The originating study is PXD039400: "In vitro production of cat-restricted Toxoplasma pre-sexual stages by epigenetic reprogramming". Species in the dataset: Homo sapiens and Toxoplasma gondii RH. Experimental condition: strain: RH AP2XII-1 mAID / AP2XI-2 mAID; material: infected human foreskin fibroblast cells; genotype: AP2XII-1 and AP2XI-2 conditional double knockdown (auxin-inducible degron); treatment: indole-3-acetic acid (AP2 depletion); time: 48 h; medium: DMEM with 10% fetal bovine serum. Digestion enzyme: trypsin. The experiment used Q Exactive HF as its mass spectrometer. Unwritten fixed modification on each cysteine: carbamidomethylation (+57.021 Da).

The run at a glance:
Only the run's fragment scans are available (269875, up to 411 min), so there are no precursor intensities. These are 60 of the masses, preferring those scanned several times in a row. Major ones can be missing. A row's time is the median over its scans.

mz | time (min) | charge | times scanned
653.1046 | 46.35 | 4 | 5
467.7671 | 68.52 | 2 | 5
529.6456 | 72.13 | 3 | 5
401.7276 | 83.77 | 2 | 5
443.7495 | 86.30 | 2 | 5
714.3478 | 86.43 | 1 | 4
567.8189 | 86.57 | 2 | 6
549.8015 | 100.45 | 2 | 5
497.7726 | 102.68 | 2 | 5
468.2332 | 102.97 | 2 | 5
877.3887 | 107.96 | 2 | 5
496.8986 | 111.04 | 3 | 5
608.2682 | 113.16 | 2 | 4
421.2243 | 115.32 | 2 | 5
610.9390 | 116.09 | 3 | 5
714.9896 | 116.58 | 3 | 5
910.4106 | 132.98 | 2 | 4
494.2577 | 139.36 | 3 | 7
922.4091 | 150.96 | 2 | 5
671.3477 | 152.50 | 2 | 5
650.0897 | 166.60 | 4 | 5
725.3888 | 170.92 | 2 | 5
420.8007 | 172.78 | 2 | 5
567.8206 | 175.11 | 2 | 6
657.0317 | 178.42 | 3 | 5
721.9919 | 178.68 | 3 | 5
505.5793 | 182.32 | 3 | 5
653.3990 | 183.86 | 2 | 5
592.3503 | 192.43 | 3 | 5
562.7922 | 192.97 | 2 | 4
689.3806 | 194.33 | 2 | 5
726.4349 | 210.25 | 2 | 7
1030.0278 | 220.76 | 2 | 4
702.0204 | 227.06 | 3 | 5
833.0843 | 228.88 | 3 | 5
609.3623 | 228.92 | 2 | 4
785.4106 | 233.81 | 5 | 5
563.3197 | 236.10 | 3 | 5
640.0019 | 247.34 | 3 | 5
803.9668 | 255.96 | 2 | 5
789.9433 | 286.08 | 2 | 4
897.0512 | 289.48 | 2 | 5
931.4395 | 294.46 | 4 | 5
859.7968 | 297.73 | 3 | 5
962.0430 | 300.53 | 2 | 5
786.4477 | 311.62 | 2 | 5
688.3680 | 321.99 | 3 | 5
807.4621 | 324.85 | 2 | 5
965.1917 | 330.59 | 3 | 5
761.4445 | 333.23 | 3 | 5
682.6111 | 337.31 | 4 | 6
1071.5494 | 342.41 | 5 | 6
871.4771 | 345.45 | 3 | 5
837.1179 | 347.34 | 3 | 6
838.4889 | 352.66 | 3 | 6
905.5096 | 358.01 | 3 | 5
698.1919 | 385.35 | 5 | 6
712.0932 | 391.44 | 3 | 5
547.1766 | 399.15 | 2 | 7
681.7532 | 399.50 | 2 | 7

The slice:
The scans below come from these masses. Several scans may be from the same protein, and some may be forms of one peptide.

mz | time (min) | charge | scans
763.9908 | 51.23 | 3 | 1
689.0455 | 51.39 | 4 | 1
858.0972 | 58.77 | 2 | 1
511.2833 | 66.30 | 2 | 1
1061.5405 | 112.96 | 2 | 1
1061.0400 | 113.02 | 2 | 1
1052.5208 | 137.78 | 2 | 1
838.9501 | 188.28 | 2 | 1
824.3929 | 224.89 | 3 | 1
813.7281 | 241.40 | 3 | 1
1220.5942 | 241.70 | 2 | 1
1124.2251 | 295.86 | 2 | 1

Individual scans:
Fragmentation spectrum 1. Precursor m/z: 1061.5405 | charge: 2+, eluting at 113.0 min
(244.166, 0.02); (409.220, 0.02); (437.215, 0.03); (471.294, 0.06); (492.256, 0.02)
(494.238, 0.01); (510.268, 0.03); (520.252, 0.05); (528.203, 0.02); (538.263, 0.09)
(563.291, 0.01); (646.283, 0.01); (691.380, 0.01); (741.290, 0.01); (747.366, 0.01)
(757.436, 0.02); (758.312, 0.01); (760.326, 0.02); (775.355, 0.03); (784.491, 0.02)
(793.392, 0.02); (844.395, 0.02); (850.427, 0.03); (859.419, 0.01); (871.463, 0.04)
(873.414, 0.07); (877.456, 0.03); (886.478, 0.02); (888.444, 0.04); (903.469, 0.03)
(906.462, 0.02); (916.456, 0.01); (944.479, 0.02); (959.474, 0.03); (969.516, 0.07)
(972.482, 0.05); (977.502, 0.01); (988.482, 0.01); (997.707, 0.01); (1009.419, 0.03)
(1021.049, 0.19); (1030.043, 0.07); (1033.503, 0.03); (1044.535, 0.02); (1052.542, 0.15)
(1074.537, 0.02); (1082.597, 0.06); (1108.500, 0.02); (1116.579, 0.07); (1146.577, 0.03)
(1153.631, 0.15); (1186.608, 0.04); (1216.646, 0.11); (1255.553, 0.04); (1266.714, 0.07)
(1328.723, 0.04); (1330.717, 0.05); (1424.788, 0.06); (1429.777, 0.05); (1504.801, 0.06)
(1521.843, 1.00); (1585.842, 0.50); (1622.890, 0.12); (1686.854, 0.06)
Peak assignments: y2 +PK (244.166), y7 (784.491), y10 +CGD (1116.579), y12 +LV (1328.723), y13 +T (1429.777), y17-H2O(2+) (944.479), b5-NH3 (528.203), b9-NH3 (988.482), precursor-NH3(2+) (1052.542)
Ranked matches:
1) QSQNSFTLVCGDKGEILPK selected as M+1 (prob. 0.60)
Source protein: SAG-related sequence SRS54 (TGRH88_054600, A0A7J6JXR9, Toxoplasma gondii), if the peptide is right

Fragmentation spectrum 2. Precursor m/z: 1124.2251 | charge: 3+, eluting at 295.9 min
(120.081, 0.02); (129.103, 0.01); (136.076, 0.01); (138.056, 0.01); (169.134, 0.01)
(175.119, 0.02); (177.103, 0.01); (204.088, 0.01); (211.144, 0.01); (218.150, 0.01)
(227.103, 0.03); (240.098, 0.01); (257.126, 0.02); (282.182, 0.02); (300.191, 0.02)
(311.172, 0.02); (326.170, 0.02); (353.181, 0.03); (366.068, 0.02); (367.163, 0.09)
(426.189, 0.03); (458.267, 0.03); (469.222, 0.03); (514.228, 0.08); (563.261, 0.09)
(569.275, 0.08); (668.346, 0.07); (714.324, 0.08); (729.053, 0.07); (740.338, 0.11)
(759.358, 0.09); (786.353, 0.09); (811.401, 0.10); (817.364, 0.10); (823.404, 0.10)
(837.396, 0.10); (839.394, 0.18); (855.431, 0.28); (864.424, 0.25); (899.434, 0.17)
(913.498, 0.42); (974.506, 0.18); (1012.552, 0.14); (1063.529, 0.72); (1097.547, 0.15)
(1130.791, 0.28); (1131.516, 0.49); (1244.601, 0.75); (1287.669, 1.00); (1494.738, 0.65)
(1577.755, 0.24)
Peak assignments: y4 (563.261), y7 +TLS (864.424), y11 (1287.669), y19(2+) (1063.529), b10 (1131.516), b11 +I (1244.601), y1-H2O (129.103), y27-H2O(2+) (1494.738), b8-H2O (837.396), internal IP (211.144), internal PE (227.103), internal QQ (257.126), internal PVN (311.172), internal PEV (326.170), internal PPGD (367.163), internal PPGDF (514.228), imm. F (120.081)
Ranked matches:
1) EHPTGSFVFEIPPGDFPEVPVNLTLSCQQK selected as M+1 (prob. 0.60)
Source protein: SAG-related sequence SRS54 (TGRH88_054600, A0A7J6JXR9, Toxoplasma gondii), if the peptide is right

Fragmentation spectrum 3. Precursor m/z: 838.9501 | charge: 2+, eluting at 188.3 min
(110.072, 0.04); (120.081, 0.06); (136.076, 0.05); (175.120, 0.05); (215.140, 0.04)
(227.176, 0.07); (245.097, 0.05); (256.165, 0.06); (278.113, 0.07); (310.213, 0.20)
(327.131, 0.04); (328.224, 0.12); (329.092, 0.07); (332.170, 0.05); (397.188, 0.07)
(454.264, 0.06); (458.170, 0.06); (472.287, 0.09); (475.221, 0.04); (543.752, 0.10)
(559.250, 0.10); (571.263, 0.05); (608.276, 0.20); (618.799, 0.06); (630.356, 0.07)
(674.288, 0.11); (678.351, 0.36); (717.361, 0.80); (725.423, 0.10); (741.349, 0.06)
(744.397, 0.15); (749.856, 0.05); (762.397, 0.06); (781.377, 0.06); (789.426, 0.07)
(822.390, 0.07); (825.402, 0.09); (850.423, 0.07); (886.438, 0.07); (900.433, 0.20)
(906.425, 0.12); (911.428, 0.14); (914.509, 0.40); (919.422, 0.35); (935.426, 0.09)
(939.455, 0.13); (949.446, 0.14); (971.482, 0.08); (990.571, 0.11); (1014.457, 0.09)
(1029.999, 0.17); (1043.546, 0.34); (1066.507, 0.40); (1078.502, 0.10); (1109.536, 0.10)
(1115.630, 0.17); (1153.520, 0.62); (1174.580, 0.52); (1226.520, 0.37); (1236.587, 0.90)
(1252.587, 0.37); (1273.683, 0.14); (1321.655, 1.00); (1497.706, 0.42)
Peak assignments: y1 +R (175.120), y4 +PLS (472.287), y6 +SA (630.356), y7 +N (744.397), y9 +GL (914.509), y10 +E (1043.546), y11 +M (1174.580), y12 +F (1321.655), b3 +IAA (256.165), imm. F (120.081)
Ranked matches:
1) IAAVFMEGLNSAPLSR selected as M+1 (prob. 0.90)
Source protein: Uncharacterized protein (BN1205_083300, B9PTP9, Toxoplasma gondii)

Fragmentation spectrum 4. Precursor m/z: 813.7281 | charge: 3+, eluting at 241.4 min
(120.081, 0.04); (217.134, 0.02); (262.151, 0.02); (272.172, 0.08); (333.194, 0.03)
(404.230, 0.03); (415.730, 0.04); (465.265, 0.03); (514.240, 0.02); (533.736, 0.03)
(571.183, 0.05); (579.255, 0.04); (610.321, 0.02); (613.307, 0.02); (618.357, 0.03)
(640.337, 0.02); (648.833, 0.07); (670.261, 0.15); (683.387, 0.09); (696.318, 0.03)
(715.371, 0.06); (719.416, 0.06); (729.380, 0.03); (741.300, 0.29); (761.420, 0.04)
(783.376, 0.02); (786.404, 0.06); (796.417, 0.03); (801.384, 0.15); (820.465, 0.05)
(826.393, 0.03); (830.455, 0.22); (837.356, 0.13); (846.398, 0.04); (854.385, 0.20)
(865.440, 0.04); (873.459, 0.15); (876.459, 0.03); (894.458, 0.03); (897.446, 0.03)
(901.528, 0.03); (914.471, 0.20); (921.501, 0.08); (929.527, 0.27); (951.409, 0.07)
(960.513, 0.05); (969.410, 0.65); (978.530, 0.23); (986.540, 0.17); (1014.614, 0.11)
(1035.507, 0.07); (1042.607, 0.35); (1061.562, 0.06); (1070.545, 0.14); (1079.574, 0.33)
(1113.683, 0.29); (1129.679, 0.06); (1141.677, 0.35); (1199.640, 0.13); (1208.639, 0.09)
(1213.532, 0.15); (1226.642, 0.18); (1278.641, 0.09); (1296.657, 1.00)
Peak assignments: y2 +WK (333.194), y3 +A (404.230), y5 +TL (618.357), y6 +T (719.416), y7 +T (820.465), y8 +T (921.501), y9 +G (978.530), y10 +T (1079.574), y11 +F (1226.642), b6 (670.261), b7 +A (741.300), b8 +I (854.385), b9 +D (969.410), b10(2+) +P (533.736), b11 +F (1213.532), y9-H2O (960.513), y10-H2O (1061.562), y11-H2O (1208.639), y16-H2O(2+) (876.459), b9-H2O (951.409), a8 (826.393), imm. F (120.081)
Ranked matches:
1) DASHCVAIDPFFTGTTTTLAWK (prob. 0.99)
Source protein: SAG-related sequence SRS54 (TGRH88_054600, A0A7J6JXR9, Toxoplasma gondii)
Looks chimeric with: RVGEIQFVLVPEGVLSTVHDSR, 3+, precursor 813.11. Ions: y2 (262.151), y4 (514.240), y5 (613.307), b6 (683.387), y7 (801.384), b7 (830.455), y8 (914.471), b8 (929.527), b9 (1042.607), b10 (1141.677), y12 (1296.657)

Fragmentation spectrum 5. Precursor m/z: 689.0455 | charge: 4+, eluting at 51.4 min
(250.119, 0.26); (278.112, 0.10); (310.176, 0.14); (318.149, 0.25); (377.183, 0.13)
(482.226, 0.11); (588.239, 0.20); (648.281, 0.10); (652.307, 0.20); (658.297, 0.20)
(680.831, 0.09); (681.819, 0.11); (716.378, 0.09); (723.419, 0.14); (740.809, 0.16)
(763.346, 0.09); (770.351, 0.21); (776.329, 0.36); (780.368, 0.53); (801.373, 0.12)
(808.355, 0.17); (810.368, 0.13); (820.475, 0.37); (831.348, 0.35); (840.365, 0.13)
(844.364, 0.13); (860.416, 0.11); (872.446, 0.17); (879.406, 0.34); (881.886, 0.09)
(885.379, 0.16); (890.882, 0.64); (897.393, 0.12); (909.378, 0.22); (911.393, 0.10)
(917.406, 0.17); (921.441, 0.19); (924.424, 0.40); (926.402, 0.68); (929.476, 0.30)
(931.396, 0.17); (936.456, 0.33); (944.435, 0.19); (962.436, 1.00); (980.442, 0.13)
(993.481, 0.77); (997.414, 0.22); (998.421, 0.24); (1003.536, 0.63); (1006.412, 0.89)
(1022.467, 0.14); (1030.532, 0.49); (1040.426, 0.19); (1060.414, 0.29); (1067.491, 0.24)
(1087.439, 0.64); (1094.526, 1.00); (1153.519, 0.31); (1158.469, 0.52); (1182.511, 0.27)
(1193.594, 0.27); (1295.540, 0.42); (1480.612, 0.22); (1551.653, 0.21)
Peak assignments: y2 +YK (310.176), y4 +GD (482.226), y6 +CK (770.351), y7 +D (885.379), y9 +SD (1087.439), y10 +A (1158.469), y11 +H (1295.540), y13 +GQ (1480.612), y13(2+) (740.809), y14 +A (1551.653), y14(2+) (776.329), y15(2+) +Q (840.365), y16(2+) +T (890.882), y17(2+) +A (926.402), y18(2+) +C (1006.412), b2 +NY (278.112), b3 +V (377.183), y15-H2O(2+) (831.348), y18-H2O(2+) (997.414), a2 (250.119)
Ranked matches:
1) NYVTTYCATQAGQHASDDCKGDYK (prob. 0.99)
Source protein: SAG-related sequence SRS54 (TGRH88_054600, A0A7J6JXR9, Toxoplasma gondii)

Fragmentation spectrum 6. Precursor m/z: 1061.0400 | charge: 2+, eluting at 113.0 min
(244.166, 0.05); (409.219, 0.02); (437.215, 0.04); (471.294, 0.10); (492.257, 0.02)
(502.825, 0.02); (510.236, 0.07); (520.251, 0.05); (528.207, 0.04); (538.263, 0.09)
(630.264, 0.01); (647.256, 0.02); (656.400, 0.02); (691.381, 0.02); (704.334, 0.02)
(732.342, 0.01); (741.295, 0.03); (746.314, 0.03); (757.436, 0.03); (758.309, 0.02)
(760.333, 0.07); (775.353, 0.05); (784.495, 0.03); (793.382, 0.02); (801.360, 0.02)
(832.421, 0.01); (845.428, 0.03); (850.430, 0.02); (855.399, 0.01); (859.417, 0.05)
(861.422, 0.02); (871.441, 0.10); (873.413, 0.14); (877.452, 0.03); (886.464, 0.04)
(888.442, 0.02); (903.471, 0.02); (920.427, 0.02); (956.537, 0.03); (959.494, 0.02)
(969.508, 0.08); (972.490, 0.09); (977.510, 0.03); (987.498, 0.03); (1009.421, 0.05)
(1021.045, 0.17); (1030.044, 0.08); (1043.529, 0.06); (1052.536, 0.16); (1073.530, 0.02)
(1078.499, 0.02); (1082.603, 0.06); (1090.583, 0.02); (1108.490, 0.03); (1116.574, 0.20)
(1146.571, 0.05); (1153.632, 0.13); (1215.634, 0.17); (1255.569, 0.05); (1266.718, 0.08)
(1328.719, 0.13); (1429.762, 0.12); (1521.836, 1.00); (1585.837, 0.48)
Peak assignments: y2 +PK (244.166), y6 (656.400), y7 +K (784.495), y9 +GD (956.537), y10 +C (1116.574), y11 +V (1215.634), y12 +L (1328.719), y13 +T (1429.762), b5-NH3 (528.207), b9-H2O (987.498), precursor-NH3(2+) (1052.536)
Ranked matches:
1) QSQNSFTLVCGDKGEILPK (prob. 0.90)
Source protein: SAG-related sequence SRS54 (TGRH88_054600, A0A7J6JXR9, Toxoplasma gondii)

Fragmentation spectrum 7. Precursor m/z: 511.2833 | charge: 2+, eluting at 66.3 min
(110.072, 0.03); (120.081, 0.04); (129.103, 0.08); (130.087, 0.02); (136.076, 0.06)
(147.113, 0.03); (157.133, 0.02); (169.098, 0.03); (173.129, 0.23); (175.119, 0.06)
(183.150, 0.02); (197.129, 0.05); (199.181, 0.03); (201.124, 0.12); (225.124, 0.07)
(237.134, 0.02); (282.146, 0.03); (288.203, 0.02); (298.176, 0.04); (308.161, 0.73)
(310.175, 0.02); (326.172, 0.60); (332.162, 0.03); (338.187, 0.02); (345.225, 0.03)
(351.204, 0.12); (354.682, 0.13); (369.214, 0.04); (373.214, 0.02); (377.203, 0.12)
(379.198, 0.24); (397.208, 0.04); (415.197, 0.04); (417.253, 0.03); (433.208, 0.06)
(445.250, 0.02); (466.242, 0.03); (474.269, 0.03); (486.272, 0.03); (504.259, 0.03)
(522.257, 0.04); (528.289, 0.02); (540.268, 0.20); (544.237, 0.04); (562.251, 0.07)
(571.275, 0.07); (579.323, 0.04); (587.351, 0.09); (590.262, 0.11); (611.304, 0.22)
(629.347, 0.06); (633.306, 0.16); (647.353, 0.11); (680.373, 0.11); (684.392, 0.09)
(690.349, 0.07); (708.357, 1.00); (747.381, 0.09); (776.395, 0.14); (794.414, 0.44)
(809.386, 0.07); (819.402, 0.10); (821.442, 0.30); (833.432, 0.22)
Peak assignments: y1 +K (147.113), y3 +TE (377.203), y4 +Y (540.268), y5 +A (611.304), y6 +P (708.357), y6(2+) (354.682), y7 +L (821.442), b2 +SI (201.124), y1-H2O (129.103), y1-NH3 (130.087), y4-H2O (522.257), y6-H2O (690.349), a2 (173.129), internal PAY (332.162), internal PAYT (433.208), internal PAYTE (562.251), imm. Y (136.076)
Ranked matches:
1) SILPAYTEK (prob. 0.99)
Source protein: SAG-related sequence SRS54 (TGRH88_054600, A0A7J6JXR9, Toxoplasma gondii)

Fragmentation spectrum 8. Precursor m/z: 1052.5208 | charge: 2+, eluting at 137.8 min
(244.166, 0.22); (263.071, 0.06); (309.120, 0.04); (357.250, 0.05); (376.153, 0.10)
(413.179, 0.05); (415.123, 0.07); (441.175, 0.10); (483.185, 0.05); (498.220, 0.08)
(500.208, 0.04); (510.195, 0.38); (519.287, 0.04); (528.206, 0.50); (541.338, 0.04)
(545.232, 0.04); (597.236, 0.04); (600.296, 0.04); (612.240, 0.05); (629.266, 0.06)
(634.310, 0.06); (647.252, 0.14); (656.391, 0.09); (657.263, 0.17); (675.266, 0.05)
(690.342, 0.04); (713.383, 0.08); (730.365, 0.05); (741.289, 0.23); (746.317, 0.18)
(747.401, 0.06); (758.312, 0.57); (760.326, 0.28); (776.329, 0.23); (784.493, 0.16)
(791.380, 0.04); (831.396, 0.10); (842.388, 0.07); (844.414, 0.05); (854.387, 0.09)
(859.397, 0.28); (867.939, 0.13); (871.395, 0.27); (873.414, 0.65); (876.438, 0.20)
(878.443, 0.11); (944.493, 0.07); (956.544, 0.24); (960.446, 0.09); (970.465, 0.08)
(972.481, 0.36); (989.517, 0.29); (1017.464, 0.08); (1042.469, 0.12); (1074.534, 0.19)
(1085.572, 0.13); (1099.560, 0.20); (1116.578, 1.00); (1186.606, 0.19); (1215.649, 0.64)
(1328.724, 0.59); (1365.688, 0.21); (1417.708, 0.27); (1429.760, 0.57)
Relative to scan 6, the neutral mass is about 17.04 Da lighter. Recurring here: that scan's y2, y6, y7, y9, y10, y11, y12 and y13.
Peak assignments: y2 +PK (244.166), y3 +L (357.250), y6 +GEI (656.391), y7 +K (784.493), y9 +GD (956.544), y10 +C (1116.578), y11 +V (1215.649), y12 +L (1328.724), y13 +T (1429.760), b4 (441.175), b5 +S (528.206), b6 +F (675.266), b7 +T (776.329), y10-NH3 (1099.560), y17-H2O(2+) (944.493), b3-H2O (309.120), b5-H2O (510.195), b6-H2O (657.263), b7-H2O (758.312), b8-H2O (871.395), b9-H2O (970.465), a4 (413.179), a5 (500.208)
Ranked matches:
1) [Gln->pyro-Glu]-QSQNSFTLVCGDKGEILPK (prob. 0.99)
Source protein: SAG-related sequence SRS54 (TGRH88_054600, A0A7J6JXR9, Toxoplasma gondii)

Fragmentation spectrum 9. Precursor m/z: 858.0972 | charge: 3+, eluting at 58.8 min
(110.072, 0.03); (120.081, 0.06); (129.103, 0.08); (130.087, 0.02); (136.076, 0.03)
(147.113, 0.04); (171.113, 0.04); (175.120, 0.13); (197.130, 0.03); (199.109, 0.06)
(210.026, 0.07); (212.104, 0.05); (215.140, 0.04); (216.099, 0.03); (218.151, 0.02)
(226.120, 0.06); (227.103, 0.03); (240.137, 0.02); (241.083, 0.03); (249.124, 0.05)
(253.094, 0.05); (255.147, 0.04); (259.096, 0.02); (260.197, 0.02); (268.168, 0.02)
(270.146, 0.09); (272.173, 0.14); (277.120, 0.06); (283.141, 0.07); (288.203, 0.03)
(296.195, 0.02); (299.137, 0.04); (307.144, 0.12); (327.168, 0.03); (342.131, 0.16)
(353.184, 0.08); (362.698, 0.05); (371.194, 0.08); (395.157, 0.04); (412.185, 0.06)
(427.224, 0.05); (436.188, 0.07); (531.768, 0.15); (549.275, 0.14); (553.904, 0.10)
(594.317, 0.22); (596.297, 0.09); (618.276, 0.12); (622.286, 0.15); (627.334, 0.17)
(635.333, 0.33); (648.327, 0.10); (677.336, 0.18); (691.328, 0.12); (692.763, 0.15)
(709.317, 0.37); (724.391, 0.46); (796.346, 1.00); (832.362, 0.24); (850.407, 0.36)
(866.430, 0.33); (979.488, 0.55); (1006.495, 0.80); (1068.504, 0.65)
Peak assignments: y1 +K (147.113), y2 +C (307.144), y3 +E (436.188), y4 +L (549.275), y5 +Q (677.336), y8 +SEL (1006.495), b2 +TP (199.109), b3 +A (270.146), b4 +T (371.194), b10 (979.488), y1-H2O (129.103), y1-NH3 (130.087), b4-H2O (353.184), b11-H2O(2+) (531.768), a2 (171.113), imm. H (110.072)
Ranked matches:
1) TPATAATHEVTVSGNKSELQLECK selected as M+1 (prob. 0.85)
Source protein: SAG-related sequence SRS54 (TGRH88_054600, A0A7J6JXR9, Toxoplasma gondii)

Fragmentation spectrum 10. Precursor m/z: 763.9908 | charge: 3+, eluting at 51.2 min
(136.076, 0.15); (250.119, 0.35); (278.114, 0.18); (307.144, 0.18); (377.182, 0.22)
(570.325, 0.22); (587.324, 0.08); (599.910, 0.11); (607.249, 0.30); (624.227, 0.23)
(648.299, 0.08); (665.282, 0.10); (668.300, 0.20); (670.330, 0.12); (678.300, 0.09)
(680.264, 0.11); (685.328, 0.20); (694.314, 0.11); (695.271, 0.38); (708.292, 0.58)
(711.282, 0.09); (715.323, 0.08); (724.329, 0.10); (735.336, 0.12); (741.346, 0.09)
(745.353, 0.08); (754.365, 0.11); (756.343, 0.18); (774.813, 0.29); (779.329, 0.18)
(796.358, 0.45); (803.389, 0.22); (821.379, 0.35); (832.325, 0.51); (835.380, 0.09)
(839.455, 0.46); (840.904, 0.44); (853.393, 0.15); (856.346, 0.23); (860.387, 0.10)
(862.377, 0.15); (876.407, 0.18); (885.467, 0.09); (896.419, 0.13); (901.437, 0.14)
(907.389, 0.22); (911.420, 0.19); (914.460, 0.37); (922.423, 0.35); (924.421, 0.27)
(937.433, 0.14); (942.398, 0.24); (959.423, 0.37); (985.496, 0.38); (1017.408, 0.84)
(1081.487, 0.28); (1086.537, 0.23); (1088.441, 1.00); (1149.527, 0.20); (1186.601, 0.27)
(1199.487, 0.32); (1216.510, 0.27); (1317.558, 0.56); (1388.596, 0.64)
Compared with scan 5, the neutral mass is about 463.20 Da lighter. The peaks in common include that scan's b2 and b3. Shifted by that mass: scan 5's y6 to 307.144 (y2 here), y9 to 624.227 (y5 here), y10 to 695.271 (y6 here), y11 to 832.325 (y7 here), y13 to 1017.408 (y9 here).
Peak assignments: y2 +CK (307.144), y5 +SDD (624.227), y6 +A (695.271), y7 +H (832.325), y9 +GQ (1017.408), y10 +A (1088.441), y11 +Q (1216.510), y12 +T (1317.558), y13 +A (1388.596), y14(2+) +C (774.813), y15(2+) +Y (856.346), b2 +NY (278.114), b3 +V (377.182), y11-NH3 (1199.487), b6-H2O (724.329), a2 (250.119), imm. Y (136.076)
Ranked matches:
1) NYVTTYCATQAGQHASDDCK (prob. 0.99)
Source protein: SAG-related sequence SRS54 (TGRH88_054600, A0A7J6JXR9, Toxoplasma gondii)
Looks chimeric with: VPQDNNQYCSGTTLTGCNEK, 3+, precursor 762.67. Ions: y5 (607.249), b6 (668.300), b7 (796.358), y7 (821.379), b8 (959.423)

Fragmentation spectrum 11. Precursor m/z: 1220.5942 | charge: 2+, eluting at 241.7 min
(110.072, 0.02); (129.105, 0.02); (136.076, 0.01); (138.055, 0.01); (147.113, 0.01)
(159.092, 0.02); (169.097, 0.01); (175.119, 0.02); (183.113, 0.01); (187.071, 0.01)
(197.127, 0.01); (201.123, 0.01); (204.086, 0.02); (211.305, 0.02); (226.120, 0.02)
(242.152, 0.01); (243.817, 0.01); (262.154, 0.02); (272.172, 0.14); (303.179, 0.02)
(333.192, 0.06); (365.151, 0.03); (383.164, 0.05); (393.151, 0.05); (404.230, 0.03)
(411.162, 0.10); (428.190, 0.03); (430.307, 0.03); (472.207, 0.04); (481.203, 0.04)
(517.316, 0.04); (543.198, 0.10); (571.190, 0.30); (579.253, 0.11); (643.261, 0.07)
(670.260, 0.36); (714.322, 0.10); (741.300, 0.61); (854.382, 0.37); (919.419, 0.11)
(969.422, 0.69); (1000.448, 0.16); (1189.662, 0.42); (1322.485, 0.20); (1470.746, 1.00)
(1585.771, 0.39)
Peak assignments: y1 +K (147.113), y2 +W (333.192), y3 +A (404.230), y4 +L (517.316), y13 (1470.746), y14 +D (1585.771), b2 +DA (187.071), b4 +SH (411.162), b5 +C (571.190), b6 +V (670.260), b7 +A (741.300), b8 +I (854.382), b9 +D (969.422), b4-H2O (393.151), a4 (383.164), a5 (543.198), imm. H (110.072), imm. W (159.092)
Ranked matches:
1) DASHCVAIDPFFTGTTTTLAWK selected as M+1 (prob. 0.99)
Source protein: SAG-related sequence SRS54 (TGRH88_054600, A0A7J6JXR9, Toxoplasma gondii)

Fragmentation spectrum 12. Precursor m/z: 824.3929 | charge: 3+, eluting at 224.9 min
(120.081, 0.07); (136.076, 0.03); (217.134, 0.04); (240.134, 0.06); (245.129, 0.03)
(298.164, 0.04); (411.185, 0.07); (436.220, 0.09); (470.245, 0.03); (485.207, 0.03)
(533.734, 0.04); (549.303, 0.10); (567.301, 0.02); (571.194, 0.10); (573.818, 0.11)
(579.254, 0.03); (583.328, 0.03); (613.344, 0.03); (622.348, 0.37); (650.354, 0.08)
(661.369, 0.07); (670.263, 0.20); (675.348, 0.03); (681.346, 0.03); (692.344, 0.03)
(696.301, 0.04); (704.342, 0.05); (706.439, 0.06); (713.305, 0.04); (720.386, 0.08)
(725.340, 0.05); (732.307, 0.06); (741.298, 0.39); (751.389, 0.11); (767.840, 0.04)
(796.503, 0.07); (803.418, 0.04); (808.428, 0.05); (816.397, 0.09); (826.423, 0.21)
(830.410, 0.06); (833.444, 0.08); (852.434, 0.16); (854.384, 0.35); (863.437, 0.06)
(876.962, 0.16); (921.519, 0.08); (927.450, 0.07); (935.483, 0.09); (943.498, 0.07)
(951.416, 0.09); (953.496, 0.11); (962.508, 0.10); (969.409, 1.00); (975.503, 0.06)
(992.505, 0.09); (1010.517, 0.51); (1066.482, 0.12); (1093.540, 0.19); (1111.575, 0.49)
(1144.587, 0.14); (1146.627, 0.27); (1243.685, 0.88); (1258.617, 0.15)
Against scan 4, the neutral mass is about 31.99 Da heavier. The peaks in common include scan 4's b6, b7, b8, b9 and b10(2+). Moved by the same mass: scan 4's y3 to 436.220, y5 to 650.354, y8 to 953.496, y9 to 1010.517, y10 to 1111.575.
Peak assignments: y3 +AW[Dioxidation]K (436.220), y4 +L (549.303), y5 +T (650.354), y6 +T (751.389), y7 +T (852.434), y8 +T (953.496), y9 +G (1010.517), y10 +T (1111.575), y11 +F (1258.617), b5 (571.194), b6 +V (670.263), b7 +A (741.298), b8 +I (854.384), b9 +D (969.409), b9(2+) (485.207), b10(2+) +P (533.734), y8-H2O (935.483), y9-H2O (992.505), y10-H2O (1093.540), b9-H2O (951.416), a7 (713.305), internal PF-CO (217.134), internal PF (245.129), imm. F (120.081)
Ranked matches:
1) DASHCVAIDPFFTGTTTTLAW[Dioxidation]K (prob. 0.90)
Source protein: SAG-related sequence SRS54 (TGRH88_054600, A0A7J6JXR9, Toxoplasma gondii)

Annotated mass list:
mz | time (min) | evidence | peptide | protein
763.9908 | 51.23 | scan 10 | NYVTTYCATQAGQHASDDCK | SAG-related sequence SRS54 (A0A7J6JXR9)
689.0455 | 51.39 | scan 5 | NYVTTYCATQAGQHASDDCKGDYK | SAG-related sequence SRS54 (A0A7J6JXR9)
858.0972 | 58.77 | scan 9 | TPATAATHEVTVSGNKSELQLECK selected as M+1 | SAG-related sequence SRS54 (A0A7J6JXR9)
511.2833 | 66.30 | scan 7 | SILPAYTEK | SAG-related sequence SRS54 (A0A7J6JXR9)
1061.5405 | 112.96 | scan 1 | QSQNSFTLVCGDKGEILPK selected as M+1 (uncertain) | SAG-related sequence SRS54 (A0A7J6JXR9), if the peptide is right
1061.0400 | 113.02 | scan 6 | QSQNSFTLVCGDKGEILPK | SAG-related sequence SRS54 (A0A7J6JXR9)
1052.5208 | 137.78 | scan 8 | [Gln->pyro-Glu]-QSQNSFTLVCGDKGEILPK | SAG-related sequence SRS54 (A0A7J6JXR9)
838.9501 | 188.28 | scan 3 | IAAVFMEGLNSAPLSR selected as M+1 | Uncharacterized protein (B9PTP9)
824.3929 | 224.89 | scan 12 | DASHCVAIDPFFTGTTTTLAW[Dioxidation]K | SAG-related sequence SRS54 (A0A7J6JXR9)
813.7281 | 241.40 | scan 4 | DASHCVAIDPFFTGTTTTLAWK | SAG-related sequence SRS54 (A0A7J6JXR9)
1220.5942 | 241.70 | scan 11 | DASHCVAIDPFFTGTTTTLAWK selected as M+1 | SAG-related sequence SRS54 (A0A7J6JXR9)
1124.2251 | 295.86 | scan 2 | EHPTGSFVFEIPPGDFPEVPVNLTLSCQQK selected as M+1 (uncertain) | SAG-related sequence SRS54 (A0A7J6JXR9), if the peptide is right

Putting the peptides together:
- Scans 4, 5, 6, 7, 8, 9, 10, 11 and 12: 6 peptides of SAG-related sequence SRS54 (TGRH88_054600, A0A7J6JXR9, Toxoplasma gondii). These scans cover residues 96-119, 146-167 and 247-298 of its 389 residues. Scans 1 and 2 may belong here too.